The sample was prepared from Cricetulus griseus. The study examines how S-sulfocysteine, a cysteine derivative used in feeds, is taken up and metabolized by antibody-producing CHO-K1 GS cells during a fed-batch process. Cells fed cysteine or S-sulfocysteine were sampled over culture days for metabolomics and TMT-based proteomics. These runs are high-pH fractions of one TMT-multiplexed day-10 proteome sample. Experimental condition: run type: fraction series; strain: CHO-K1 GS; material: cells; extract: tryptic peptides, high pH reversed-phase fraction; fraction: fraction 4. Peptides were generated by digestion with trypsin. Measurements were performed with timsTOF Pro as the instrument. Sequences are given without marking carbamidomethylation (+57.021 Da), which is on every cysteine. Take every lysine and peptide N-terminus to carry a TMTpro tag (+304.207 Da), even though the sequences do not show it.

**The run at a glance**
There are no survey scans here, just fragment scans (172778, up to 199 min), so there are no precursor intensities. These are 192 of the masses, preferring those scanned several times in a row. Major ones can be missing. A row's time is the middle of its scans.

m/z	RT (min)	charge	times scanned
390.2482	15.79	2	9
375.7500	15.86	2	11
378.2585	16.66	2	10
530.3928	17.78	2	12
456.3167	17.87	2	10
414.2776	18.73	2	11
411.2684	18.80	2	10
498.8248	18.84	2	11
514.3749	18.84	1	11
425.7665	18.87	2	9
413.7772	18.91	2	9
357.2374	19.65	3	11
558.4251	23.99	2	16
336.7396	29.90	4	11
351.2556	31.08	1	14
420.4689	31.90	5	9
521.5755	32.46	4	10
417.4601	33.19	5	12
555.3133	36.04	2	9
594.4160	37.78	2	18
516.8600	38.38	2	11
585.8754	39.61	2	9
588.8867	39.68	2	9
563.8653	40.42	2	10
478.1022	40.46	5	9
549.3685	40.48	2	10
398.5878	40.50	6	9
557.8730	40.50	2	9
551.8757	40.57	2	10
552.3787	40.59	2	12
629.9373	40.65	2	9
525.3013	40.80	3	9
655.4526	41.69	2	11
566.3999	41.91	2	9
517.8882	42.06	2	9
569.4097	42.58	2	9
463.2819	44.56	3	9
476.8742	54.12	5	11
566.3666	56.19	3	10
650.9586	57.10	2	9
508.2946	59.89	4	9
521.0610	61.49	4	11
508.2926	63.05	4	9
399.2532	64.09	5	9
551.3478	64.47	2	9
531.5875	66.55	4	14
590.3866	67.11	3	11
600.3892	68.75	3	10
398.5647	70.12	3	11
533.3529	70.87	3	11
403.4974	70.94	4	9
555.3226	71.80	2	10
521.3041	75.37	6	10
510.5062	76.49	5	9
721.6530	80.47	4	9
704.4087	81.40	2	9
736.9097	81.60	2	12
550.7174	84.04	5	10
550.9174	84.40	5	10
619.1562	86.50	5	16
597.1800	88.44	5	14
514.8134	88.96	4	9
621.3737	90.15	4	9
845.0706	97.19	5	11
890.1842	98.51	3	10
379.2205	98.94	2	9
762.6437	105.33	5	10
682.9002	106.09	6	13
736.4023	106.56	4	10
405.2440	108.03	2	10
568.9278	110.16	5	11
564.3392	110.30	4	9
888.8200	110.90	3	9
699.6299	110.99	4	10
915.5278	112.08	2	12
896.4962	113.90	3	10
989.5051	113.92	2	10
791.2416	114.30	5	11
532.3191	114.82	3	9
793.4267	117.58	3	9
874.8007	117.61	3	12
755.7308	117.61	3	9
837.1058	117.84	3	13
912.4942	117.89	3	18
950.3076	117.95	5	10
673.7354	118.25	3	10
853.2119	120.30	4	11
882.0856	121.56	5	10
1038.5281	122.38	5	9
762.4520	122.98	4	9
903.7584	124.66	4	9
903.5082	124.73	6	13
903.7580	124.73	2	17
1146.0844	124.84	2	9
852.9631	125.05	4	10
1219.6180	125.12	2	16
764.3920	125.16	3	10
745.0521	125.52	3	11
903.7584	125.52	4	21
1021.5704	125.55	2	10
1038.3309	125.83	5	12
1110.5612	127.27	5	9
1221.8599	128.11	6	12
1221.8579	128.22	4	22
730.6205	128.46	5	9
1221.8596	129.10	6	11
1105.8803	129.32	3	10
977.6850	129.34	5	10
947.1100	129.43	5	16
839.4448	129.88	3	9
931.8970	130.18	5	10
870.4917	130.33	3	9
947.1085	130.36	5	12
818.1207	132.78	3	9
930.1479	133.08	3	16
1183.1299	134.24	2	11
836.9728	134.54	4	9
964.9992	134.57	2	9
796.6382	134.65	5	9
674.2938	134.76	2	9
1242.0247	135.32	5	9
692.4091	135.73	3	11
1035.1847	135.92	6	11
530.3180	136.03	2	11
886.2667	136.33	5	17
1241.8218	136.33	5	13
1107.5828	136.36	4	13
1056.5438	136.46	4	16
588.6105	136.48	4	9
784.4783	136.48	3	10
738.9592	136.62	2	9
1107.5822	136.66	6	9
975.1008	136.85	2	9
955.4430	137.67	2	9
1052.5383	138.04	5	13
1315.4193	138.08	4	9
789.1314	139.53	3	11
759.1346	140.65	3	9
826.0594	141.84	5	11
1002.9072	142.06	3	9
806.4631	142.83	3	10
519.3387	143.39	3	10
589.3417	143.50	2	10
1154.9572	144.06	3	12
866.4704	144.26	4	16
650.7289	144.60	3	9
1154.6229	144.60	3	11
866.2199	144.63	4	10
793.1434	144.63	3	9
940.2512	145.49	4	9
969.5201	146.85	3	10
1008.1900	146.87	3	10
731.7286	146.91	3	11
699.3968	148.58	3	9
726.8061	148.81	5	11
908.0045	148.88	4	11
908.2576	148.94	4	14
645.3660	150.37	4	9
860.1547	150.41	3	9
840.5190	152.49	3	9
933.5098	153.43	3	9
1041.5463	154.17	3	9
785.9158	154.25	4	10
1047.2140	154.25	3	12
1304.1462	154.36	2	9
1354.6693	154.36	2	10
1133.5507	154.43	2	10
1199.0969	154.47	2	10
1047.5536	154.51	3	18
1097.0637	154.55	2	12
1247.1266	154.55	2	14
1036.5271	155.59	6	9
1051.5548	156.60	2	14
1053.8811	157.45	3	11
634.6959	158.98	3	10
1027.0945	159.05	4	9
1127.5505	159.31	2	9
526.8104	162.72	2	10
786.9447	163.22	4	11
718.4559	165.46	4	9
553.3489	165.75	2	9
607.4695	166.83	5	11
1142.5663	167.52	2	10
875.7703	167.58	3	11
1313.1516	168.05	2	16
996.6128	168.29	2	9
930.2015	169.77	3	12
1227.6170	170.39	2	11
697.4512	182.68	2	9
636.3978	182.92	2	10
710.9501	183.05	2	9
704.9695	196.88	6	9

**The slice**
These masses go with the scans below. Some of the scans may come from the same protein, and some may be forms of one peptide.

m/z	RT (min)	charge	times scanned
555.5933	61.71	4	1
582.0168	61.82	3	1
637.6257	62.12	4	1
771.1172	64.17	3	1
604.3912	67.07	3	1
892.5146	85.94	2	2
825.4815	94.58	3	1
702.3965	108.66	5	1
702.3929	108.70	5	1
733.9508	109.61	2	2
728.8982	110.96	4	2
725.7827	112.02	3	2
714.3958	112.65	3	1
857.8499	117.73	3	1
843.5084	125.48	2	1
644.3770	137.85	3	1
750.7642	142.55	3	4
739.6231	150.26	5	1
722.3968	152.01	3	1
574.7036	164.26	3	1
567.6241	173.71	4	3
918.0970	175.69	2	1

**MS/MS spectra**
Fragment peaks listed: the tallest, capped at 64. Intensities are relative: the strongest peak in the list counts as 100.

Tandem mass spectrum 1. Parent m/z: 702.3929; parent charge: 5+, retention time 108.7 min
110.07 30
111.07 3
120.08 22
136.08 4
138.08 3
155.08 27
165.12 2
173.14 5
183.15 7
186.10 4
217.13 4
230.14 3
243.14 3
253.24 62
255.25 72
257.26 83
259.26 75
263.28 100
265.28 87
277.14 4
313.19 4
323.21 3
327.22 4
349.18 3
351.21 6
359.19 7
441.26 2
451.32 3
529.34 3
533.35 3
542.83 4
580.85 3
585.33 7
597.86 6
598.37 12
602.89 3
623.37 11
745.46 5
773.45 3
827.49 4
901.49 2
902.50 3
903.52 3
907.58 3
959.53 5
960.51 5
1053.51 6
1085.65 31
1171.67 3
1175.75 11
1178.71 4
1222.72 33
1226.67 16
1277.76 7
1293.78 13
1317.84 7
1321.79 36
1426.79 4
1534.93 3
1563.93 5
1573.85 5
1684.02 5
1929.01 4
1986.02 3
Identified fragments:
110.07 Imm-H
120.08 Imm-F
136.08 Imm-Y
441.26 b6+++
451.32 y1
585.33 y9++
773.45 y5
902.50 y6
959.53 y7
1085.65 b4
1222.72 b5
1226.67 y10
1293.78 a6
1321.79 b6
1426.79 y12
1573.85 y13
1929.01 y16-NH3
Match: YKGQHVPGSPFQFTVGPLGEGGAHK (confidence 0.90)

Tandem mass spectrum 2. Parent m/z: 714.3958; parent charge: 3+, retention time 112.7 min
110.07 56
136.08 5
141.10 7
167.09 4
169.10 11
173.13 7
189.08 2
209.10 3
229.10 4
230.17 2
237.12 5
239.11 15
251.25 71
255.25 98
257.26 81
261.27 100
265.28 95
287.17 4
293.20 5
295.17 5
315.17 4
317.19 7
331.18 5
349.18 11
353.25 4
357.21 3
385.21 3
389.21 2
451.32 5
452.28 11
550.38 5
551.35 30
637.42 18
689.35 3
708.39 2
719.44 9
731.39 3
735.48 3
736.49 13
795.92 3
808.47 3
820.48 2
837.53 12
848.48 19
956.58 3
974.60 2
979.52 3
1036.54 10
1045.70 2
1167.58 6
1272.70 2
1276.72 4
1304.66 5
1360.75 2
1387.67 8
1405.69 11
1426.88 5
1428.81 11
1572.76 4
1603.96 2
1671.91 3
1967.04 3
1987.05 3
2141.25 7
Identified fragments:
110.07 Imm-H
451.32 y1
452.28 b1
550.38 y2
551.35 b2
637.42 y3
708.39 p-H2O+++
719.44 b4
736.49 y4
795.92 y12++
820.48 a5
837.53 y5
848.48 b5
956.58 y6-H2O
974.60 y6
979.52 b6
1036.54 b7
1167.58 b8
1304.66 b9
1387.67 b10-H2O
1405.69 b10
1671.91 y13-H2O
Match: FVPAEMGMHTVSVK (confidence 0.99)

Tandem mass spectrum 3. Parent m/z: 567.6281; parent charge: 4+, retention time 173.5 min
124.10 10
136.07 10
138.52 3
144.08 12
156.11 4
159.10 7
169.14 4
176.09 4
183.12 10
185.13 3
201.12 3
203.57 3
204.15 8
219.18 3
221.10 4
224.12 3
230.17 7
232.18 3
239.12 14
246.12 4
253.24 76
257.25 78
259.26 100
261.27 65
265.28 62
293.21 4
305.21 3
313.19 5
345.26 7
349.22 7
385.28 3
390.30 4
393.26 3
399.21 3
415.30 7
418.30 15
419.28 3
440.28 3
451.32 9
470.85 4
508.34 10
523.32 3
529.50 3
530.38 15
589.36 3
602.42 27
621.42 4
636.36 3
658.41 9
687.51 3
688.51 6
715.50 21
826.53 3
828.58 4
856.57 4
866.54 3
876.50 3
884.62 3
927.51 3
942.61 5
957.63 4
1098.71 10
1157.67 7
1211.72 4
Identified fragments:
305.21 cleaved tag
390.30 a1
418.30 b1
451.32 y1
602.42 b3
687.51 a4
715.50 b4
828.58 b5
957.63 b6
1098.71 y4
Match: LIALLEVLSQKK (confidence 0.90)

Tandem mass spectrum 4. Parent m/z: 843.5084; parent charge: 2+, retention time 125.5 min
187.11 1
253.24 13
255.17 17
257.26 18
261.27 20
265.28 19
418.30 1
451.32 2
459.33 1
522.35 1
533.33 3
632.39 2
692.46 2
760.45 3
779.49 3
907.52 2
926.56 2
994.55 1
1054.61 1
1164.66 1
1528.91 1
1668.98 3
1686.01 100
Identified fragments:
418.30 b1
451.32 y1
522.35 y2
533.33 b2
632.39 b3
692.46 y4
760.45 b4
779.49 y5
907.52 b5
926.56 y6
994.55 b6
1054.61 y7
1164.66 b8
1686.01 p
Match: LDVQFSGLAK (confidence 0.90)

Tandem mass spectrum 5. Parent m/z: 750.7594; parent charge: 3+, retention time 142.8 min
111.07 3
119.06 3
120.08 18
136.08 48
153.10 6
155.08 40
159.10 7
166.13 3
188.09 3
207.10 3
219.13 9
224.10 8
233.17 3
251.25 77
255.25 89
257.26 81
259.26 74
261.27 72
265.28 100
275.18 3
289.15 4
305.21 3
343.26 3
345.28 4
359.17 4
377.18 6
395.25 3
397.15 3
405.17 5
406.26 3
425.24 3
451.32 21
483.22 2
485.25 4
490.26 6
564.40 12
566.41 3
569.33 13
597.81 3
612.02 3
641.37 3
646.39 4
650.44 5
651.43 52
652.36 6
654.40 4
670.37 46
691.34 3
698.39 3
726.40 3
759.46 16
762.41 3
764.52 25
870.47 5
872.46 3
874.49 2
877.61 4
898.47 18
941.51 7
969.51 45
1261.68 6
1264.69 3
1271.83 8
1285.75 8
Identified fragments:
136.08 Imm-Y
305.21 cleaved tag
406.26 b1
451.32 y1
564.40 y2
569.33 b2
651.43 y3
652.36 b3-H2O
670.37 b3
764.52 y4
870.47 a5
877.61 y5
898.47 b5
941.51 a6
969.51 b6
Match: TYTPMAPGSYLISIK (confidence 0.99)

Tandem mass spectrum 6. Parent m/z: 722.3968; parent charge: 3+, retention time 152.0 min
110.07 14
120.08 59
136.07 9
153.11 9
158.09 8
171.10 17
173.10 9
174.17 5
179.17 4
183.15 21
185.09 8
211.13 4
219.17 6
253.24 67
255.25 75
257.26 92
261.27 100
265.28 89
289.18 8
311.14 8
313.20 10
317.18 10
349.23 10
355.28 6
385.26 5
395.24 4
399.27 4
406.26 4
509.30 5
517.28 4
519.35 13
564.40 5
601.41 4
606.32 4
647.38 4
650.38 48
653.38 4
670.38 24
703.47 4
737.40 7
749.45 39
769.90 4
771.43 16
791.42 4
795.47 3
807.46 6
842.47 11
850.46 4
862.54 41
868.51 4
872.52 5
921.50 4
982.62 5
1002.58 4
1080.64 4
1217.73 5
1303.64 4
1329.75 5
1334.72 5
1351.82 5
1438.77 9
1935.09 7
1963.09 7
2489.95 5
Identified fragments:
120.08 Imm-F
385.26 y3
406.26 b1
519.35 b2
650.38 b3
670.38 y6
749.45 b4
771.43 y7
842.47 y8
862.54 b5
1080.64 b7
1303.64 y12
Match: TIMVLFADQATPTSPIR (confidence 0.90)

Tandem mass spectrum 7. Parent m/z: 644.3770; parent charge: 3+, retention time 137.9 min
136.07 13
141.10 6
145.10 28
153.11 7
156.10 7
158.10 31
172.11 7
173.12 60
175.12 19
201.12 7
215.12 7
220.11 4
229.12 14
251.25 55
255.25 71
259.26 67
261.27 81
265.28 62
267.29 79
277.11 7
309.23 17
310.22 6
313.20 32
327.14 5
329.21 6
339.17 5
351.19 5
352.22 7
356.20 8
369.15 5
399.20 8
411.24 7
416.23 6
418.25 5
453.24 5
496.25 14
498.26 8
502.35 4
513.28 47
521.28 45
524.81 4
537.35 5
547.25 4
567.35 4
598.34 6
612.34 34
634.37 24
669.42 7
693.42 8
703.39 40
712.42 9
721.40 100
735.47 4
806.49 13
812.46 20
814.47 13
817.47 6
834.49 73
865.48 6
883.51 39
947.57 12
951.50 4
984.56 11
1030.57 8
Identified fragments:
158.10 y1-NH3
175.12 y1
399.20 y4-NH3
416.23 y4
496.25 y5-NH3
513.28 y5
521.28 b2
612.34 y6
634.37 b3
703.39 b4-H2O
721.40 b4
806.49 a5
812.46 y8
834.49 b5
865.48 y9-H2O
883.51 y9
947.57 b6
984.56 y10
Match: TDLSLLTATVVPPSGR (confidence 0.99)

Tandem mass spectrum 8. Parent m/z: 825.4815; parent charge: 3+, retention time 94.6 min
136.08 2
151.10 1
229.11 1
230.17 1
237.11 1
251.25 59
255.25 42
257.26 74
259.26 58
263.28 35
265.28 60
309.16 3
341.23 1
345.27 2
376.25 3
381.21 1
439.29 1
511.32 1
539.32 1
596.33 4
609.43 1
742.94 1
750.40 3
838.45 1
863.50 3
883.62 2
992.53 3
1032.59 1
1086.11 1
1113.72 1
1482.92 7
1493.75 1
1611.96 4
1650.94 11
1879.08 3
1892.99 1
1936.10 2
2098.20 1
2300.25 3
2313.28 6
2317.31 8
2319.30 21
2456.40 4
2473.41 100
Identified fragments:
136.08 Imm-Y
376.25 b1
511.32 a2
539.32 b2
596.33 b3
750.40 b5
863.50 b6
883.62 y2
992.53 b7
1113.72 y4
1482.92 y8
1611.96 y9
1879.08 y12
1936.10 y13
Match: AYGPGIEPTGNMVKK (confidence 0.90)

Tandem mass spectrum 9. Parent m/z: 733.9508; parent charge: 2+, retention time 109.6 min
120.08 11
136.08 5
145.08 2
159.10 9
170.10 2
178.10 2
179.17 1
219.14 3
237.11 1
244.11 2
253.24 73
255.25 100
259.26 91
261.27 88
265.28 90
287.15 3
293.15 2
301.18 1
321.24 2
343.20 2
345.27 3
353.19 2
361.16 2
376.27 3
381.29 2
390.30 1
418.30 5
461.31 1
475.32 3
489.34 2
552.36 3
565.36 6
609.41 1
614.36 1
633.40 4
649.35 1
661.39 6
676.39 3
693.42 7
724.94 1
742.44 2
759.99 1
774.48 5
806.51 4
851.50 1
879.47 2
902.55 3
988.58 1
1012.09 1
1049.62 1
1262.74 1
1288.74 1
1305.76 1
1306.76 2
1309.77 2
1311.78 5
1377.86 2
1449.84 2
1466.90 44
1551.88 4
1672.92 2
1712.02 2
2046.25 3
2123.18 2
Identified fragments:
390.30 a1
418.30 b1
475.32 b2
565.36 y2
633.40 a3
661.39 b3
676.39 y3-NH3
693.42 y3
724.94 p-H2O++
774.48 b4
806.51 y4
902.55 b5
1049.62 y6
1466.90 p
Match: LGWIQNK (confidence 0.55)

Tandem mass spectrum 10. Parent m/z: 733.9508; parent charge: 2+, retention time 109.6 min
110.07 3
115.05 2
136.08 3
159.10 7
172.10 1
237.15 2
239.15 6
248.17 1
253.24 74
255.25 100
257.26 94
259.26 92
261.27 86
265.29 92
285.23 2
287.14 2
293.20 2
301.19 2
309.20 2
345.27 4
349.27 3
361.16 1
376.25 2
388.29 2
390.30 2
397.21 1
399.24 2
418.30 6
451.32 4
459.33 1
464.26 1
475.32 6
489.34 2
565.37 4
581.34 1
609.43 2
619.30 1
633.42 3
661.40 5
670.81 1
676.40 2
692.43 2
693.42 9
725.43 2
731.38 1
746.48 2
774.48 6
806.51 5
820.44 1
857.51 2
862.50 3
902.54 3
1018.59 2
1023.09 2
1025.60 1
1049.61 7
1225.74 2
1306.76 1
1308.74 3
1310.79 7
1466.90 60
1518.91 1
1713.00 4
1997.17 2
Identified fragments:
390.30 a1
418.30 b1
451.32 y1
475.32 b2
565.37 y2
661.40 b3
676.40 y3-NH3
693.42 y3
774.48 b4
806.51 y4
902.54 b5
1049.61 y6
1466.90 p
Match: LGWIQNK (confidence 0.85)

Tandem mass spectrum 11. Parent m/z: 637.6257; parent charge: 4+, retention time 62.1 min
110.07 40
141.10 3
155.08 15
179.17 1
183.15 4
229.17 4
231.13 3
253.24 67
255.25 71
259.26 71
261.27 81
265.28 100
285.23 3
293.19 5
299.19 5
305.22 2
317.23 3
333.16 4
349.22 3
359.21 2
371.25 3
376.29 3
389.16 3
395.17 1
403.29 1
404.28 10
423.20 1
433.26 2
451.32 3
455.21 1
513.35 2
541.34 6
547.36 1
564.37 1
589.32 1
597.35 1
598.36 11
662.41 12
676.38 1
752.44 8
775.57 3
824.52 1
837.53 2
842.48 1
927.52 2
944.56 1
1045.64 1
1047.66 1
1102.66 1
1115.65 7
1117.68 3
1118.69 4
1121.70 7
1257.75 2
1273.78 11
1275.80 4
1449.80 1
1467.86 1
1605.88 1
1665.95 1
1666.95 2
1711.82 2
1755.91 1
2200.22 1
Identified fragments:
110.07 Imm-H
305.22 cleaved tag
376.29 a1
404.28 b1
433.26 b6++
451.32 y1
513.35 a2
541.34 b2
598.36 b3
662.41 y3
752.44 b5
1467.86 y8
1665.95 y10-NH3
1666.95 y10-NH3 isotope
Match: VHGPGIQSGTTNKPNK (confidence 0.99)

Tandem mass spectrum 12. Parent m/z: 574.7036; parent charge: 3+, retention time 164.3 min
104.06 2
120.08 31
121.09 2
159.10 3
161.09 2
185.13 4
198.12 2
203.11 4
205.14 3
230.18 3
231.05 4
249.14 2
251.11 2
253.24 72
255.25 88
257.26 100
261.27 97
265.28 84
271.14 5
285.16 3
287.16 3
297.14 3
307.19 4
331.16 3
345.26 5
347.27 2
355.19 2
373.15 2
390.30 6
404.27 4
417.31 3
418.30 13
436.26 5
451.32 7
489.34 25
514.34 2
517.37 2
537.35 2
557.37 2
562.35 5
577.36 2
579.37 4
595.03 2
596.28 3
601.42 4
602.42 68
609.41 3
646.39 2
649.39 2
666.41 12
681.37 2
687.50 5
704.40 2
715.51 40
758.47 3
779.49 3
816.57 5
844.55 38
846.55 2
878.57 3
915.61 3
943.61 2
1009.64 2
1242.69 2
Identified fragments:
390.30 a1
418.30 b1
451.32 y1
489.34 b2
562.35 y2-NH3
579.37 y2
602.42 b3
649.39 y3-NH3
666.41 y3
687.50 a4
715.51 b4
779.49 y4
844.55 b5
878.57 y5
915.61 a6
943.61 b6
Match: IALLEVLSQK (confidence 0.99)

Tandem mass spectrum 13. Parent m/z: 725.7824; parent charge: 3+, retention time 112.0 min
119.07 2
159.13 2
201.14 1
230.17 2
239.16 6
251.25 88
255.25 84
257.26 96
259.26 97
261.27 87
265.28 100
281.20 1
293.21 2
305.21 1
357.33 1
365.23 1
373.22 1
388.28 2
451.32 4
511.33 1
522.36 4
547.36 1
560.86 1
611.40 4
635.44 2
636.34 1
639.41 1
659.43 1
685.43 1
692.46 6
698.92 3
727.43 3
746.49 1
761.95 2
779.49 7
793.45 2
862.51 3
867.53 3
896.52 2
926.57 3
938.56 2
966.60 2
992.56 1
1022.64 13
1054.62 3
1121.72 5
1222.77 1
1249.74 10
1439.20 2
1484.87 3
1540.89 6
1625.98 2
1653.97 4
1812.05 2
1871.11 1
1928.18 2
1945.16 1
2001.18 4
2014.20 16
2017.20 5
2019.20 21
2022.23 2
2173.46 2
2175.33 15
Compared with scan 4, the neutral mass is about 489.32 Da heavier. The peaks in common include that scan's y1, y2, y4, y5, y6 and y7. Moved by the same mass: scan 4's b2 to 1022.64 (b4 here), b3 to 1121.72 (b5 here), b8 to 1653.97 (b10 here).
Identified fragments:
305.21 cleaved tag
451.32 y1
522.36 y2
635.44 y3
692.46 y4
698.92 b7++
761.95 b9-H2O++
779.49 y5
926.57 y6
1022.64 b4
1054.62 y7
1121.72 b5
1540.89 b9
1625.98 a10
1653.97 b10
2175.33 p
Match: GKLDVQFSGLAK (confidence 0.90)

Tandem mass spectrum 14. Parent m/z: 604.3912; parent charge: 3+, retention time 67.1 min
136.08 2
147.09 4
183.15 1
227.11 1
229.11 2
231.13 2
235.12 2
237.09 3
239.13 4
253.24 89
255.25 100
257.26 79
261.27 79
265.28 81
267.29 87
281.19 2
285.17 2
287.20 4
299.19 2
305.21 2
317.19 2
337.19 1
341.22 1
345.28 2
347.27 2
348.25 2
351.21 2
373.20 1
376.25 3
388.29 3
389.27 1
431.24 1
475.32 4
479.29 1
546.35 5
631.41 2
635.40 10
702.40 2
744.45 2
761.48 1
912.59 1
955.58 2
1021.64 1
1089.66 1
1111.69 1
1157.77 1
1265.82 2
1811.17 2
Identified fragments:
305.21 cleaved tag
348.25 a1
376.25 b1
475.32 b2
546.35 b3
635.40 y3
744.45 b5
1265.82 y6
Match: AVAPTKPSK (confidence 0.65)

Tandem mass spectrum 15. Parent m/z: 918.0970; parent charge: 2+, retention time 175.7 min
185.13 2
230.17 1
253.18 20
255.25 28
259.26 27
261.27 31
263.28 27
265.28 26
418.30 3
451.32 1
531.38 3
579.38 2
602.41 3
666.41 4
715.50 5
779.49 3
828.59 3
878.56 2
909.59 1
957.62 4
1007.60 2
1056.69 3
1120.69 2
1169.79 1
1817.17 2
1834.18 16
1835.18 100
Relative to scan 12, the neutral mass is about 113.09 Da heavier. The peaks in common include scan 12's b1, y1, y2, y3, y4 and y5. Shifted by that mass: scan 12's b2 to 602.41 (b3 here), b3 to 715.50 (b4 here), b4 to 828.59 (b5 here), b5 to 957.62 (b6 here), b6 to 1056.69 (b7 here).
Identified fragments:
418.30 b1
451.32 y1
531.38 b2
579.38 y2
602.41 b3
666.41 y3
715.50 b4
779.49 y4
828.59 b5
878.56 y5
957.62 b6
1007.60 y6
1056.69 b7
1120.69 y7
1169.79 b8
1835.18 p
Match: LIALLEVLSQK (confidence 0.90)

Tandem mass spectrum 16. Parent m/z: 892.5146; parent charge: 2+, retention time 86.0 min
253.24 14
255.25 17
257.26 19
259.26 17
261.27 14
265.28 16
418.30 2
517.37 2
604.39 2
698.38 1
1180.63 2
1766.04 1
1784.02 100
Identified fragments:
418.30 b1
517.37 b2
604.39 b3
698.38 y3
1180.63 y9
1784.02 p
Match: IVSPSGAAVSCK (confidence 0.90)

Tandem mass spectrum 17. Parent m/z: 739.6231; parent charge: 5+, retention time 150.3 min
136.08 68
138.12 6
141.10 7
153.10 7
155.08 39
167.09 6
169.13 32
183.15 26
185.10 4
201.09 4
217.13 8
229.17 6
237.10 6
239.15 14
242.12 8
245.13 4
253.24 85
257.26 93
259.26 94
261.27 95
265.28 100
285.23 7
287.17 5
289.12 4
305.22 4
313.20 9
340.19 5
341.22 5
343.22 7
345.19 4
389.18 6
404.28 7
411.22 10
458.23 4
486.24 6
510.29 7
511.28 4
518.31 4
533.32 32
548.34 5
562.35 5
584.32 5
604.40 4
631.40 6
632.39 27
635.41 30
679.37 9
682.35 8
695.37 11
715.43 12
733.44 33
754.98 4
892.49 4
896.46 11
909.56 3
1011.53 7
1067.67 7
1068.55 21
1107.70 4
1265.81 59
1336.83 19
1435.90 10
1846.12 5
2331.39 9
Identified fragments:
136.08 Imm-Y
242.12 PGS internal
340.19 PLE internal
389.18 GSPF internal
404.28 b1
411.22 PLEA internal
510.29 PLEAV internal
533.32 b2
604.40 a3
632.39 b3
635.41 y3
715.43 b4-H2O
733.44 b4
1011.53 b6
1068.55 b7
1265.81 y6
1336.83 y7
1435.90 y8
1846.12 y12
2331.39 y17
Match: VEVTYDGVPVPGSPFPLEAVAPTKPSK (confidence 0.90)

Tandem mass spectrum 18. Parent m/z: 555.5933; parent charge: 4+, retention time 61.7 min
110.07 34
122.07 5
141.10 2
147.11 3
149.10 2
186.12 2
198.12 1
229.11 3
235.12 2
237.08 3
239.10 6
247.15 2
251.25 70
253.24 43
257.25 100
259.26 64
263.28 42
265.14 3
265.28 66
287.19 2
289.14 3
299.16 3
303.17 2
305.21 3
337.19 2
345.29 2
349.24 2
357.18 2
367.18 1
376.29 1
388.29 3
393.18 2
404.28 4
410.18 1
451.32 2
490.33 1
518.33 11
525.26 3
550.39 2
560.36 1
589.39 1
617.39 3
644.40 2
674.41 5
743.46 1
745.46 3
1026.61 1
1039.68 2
Identified fragments:
110.07 Imm-H
305.21 cleaved tag
376.29 a1
404.28 b1
451.32 y1
490.33 a2
518.33 b2
550.39 y2
617.39 b3
674.41 b4
745.46 b5
Match: VNVGAGSHPNKVK (confidence 0.90)

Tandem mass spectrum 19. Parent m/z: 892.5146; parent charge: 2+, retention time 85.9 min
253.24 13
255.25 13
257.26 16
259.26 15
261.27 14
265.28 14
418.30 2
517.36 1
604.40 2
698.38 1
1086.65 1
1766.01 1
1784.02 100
The same precursor as scan 16 and at about the same time. The peaks in common include scan 16's b1, b2, b3 and y3.
Identified fragments:
418.30 b1
517.36 b2
604.40 b3
698.38 y3
1086.65 b9
1784.02 p
Match: IVSPSGAAVSCK (confidence 0.90)

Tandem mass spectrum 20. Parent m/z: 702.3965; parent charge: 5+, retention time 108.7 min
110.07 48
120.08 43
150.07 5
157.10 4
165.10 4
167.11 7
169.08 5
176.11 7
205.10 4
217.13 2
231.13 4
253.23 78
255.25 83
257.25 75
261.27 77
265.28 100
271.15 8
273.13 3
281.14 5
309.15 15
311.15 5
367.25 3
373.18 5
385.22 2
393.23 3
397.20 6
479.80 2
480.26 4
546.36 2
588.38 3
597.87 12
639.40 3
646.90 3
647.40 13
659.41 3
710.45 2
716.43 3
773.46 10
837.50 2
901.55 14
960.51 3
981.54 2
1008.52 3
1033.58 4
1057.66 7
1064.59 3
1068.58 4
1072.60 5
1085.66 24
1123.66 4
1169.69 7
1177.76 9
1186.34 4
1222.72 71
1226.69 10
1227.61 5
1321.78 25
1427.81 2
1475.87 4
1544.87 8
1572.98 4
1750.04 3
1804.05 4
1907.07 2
Same precursor as scan 1 and at about the same time. Shared peaks include scan 1's b4, b5, b6, y5 and y10.
Identified fragments:
110.07 Imm-H
120.08 Imm-F
480.26 y7++
588.38 y2
659.41 y3
716.43 y4
773.46 y5
1008.52 y17-NH3++
1057.66 a4
1072.60 y8
1085.66 b4
1222.72 b5
1226.69 y10
1321.78 b6
1475.87 b8
1544.87 b9-H2O
Match: YKGQHVPGSPFQFTVGPLGEGGAHK (confidence 0.90)

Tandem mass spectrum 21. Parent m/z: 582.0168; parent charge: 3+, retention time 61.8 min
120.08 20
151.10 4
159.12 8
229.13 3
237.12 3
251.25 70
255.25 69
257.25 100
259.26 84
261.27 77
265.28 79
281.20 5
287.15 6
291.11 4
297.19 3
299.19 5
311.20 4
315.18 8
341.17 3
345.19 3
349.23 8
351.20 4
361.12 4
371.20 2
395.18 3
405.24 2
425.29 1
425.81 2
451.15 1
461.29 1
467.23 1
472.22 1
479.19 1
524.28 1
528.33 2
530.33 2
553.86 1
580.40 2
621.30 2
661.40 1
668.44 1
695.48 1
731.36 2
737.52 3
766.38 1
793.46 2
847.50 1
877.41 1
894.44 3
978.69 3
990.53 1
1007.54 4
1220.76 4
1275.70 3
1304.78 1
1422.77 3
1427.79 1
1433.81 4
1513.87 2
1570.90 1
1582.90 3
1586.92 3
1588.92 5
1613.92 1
Identified fragments:
120.08 Imm-F
425.81 b2++
524.28 y4
553.86 b4++
621.30 y5-NH3
661.40 b6++
737.52 b1
766.38 y6
877.41 y7-NH3
894.44 y7
1007.54 y8
1220.76 b5
1304.78 b6-NH3
Match: KIQQNTFTR (confidence 0.90)

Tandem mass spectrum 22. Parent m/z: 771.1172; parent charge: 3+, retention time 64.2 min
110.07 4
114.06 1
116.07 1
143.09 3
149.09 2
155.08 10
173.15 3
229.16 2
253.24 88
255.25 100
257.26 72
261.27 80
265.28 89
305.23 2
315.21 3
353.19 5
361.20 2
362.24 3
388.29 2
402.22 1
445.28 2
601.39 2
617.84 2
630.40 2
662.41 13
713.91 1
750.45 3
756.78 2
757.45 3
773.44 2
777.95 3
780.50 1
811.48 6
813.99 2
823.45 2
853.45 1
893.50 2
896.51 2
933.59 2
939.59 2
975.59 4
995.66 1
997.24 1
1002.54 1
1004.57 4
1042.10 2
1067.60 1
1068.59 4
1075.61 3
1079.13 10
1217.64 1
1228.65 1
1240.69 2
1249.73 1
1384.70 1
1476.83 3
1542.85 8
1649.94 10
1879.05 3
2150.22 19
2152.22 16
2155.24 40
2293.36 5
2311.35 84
Identified fragments:
362.24 b1
662.41 y3
757.45 b5
777.95 y9++
1002.54 b8
1217.64 b10
1649.94 b11
2311.35 p
Match: GPGIQSGTTNKPNK (confidence 0.50)

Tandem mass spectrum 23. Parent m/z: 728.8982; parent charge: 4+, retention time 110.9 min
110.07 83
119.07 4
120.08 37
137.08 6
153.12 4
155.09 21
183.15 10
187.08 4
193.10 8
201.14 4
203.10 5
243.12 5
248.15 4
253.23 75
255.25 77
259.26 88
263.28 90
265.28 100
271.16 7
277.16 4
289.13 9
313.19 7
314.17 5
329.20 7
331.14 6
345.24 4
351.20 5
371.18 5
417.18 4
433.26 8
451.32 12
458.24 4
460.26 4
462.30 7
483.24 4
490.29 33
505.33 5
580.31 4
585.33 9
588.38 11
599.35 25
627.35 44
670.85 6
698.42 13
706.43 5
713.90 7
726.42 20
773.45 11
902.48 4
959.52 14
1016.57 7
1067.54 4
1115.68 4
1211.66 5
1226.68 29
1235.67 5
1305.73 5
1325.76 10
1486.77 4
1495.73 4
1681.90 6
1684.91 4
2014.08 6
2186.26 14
Compared with scan 1, this peptide measures about 595.36 Da lighter. The peaks in common include that scan's y1, y5, y7, y9++ and y10. Moved by the same mass: scan 1's b4 to 490.29 (b2 here), b5 to 627.35 (b3 here), b6 to 726.42 (b4 here).
Identified fragments:
110.07 Imm-H
120.08 Imm-F
451.32 y1
462.30 a2
490.29 b2
585.33 y9++
588.38 y2
599.35 a3
627.35 b3
698.42 y4-H2O
713.90 y12++
726.42 b4
773.45 y5
959.52 y7
1211.66 b9
1226.68 y10
1325.76 y11
1486.77 b11
1684.91 y14-NH3
Match: GQHVPGSPFQFTVGPLGEGGAHK (confidence 0.99)

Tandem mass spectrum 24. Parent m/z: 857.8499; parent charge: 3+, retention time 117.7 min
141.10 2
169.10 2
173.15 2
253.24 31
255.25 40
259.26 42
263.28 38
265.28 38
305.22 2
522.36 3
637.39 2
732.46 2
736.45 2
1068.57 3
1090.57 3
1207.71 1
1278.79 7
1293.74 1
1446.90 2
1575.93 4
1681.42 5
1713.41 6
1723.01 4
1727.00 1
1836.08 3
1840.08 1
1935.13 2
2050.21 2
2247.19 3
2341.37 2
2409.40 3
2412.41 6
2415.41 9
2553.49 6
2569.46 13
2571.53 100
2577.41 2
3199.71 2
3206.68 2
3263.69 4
Identified fragments:
305.22 cleaved tag
522.36 y2
637.39 y3
732.46 b5
736.45 y4
1293.74 y9
1446.90 b9
1575.93 b10
1723.01 b11
1836.08 b12
1840.08 y11
2571.53 p
Match: TGVAVNKPAEFIVDAK (confidence 0.90)

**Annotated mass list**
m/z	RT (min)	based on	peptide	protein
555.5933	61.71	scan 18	VNVGAGSHPNKVK	Flna
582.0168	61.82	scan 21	KIQQNTFTR	Flna
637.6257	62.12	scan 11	VHGPGIQSGTTNKPNK	Flna
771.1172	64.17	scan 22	GPGIQSGTTNKPNK (only a guess)	Flna, if the peptide is right
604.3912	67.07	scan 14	AVAPTKPSK (uncertain)	Flna, if the peptide is right
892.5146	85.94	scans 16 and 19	IVSPSGAAVSCK	Flna
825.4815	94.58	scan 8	AYGPGIEPTGNMVKK	Flna
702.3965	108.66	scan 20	YKGQHVPGSPFQFTVGPLGEGGAHK	Flna
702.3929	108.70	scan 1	YKGQHVPGSPFQFTVGPLGEGGAHK	Flna
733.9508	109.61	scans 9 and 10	LGWIQNK	Flna
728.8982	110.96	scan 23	GQHVPGSPFQFTVGPLGEGGAHK	Flna
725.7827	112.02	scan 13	GKLDVQFSGLAK	Flna
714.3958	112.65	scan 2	FVPAEMGMHTVSVK	Flna
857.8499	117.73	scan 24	TGVAVNKPAEFIVDAK	Flna
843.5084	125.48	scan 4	LDVQFSGLAK	Flna
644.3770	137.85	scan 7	TDLSLLTATVVPPSGR	Flna
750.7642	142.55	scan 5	TYTPMAPGSYLISIK	Flna
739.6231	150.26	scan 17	VEVTYDGVPVPGSPFPLEAVAPTKPSK	Flna
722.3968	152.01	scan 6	TIMVLFADQATPTSPIR	Flna
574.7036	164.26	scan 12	IALLEVLSQK	Flna
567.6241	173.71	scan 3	LIALLEVLSQKK	Flna
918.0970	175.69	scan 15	LIALLEVLSQK	Flna

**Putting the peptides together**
- Scans 1, 2, 3, 4, 5, 6, 7, 8, 10, 11, 12, 13, 15, 16, 17, 18, 19, 20, 21, 23 and 24: 19 peptides of Filamin, alpha (Flna, A0A8C2LZW1). These scans cover residues 43-51, 77-88, 173-179, 286-300, 685-700, 761-773, 847-863, 905-916, 1008-1019, 1043-1069, 1360-1375, 1978-1993, 2202-2240 and 2486-2500 of its 2647 residues. Scans 9, 14 and 22 may belong here too.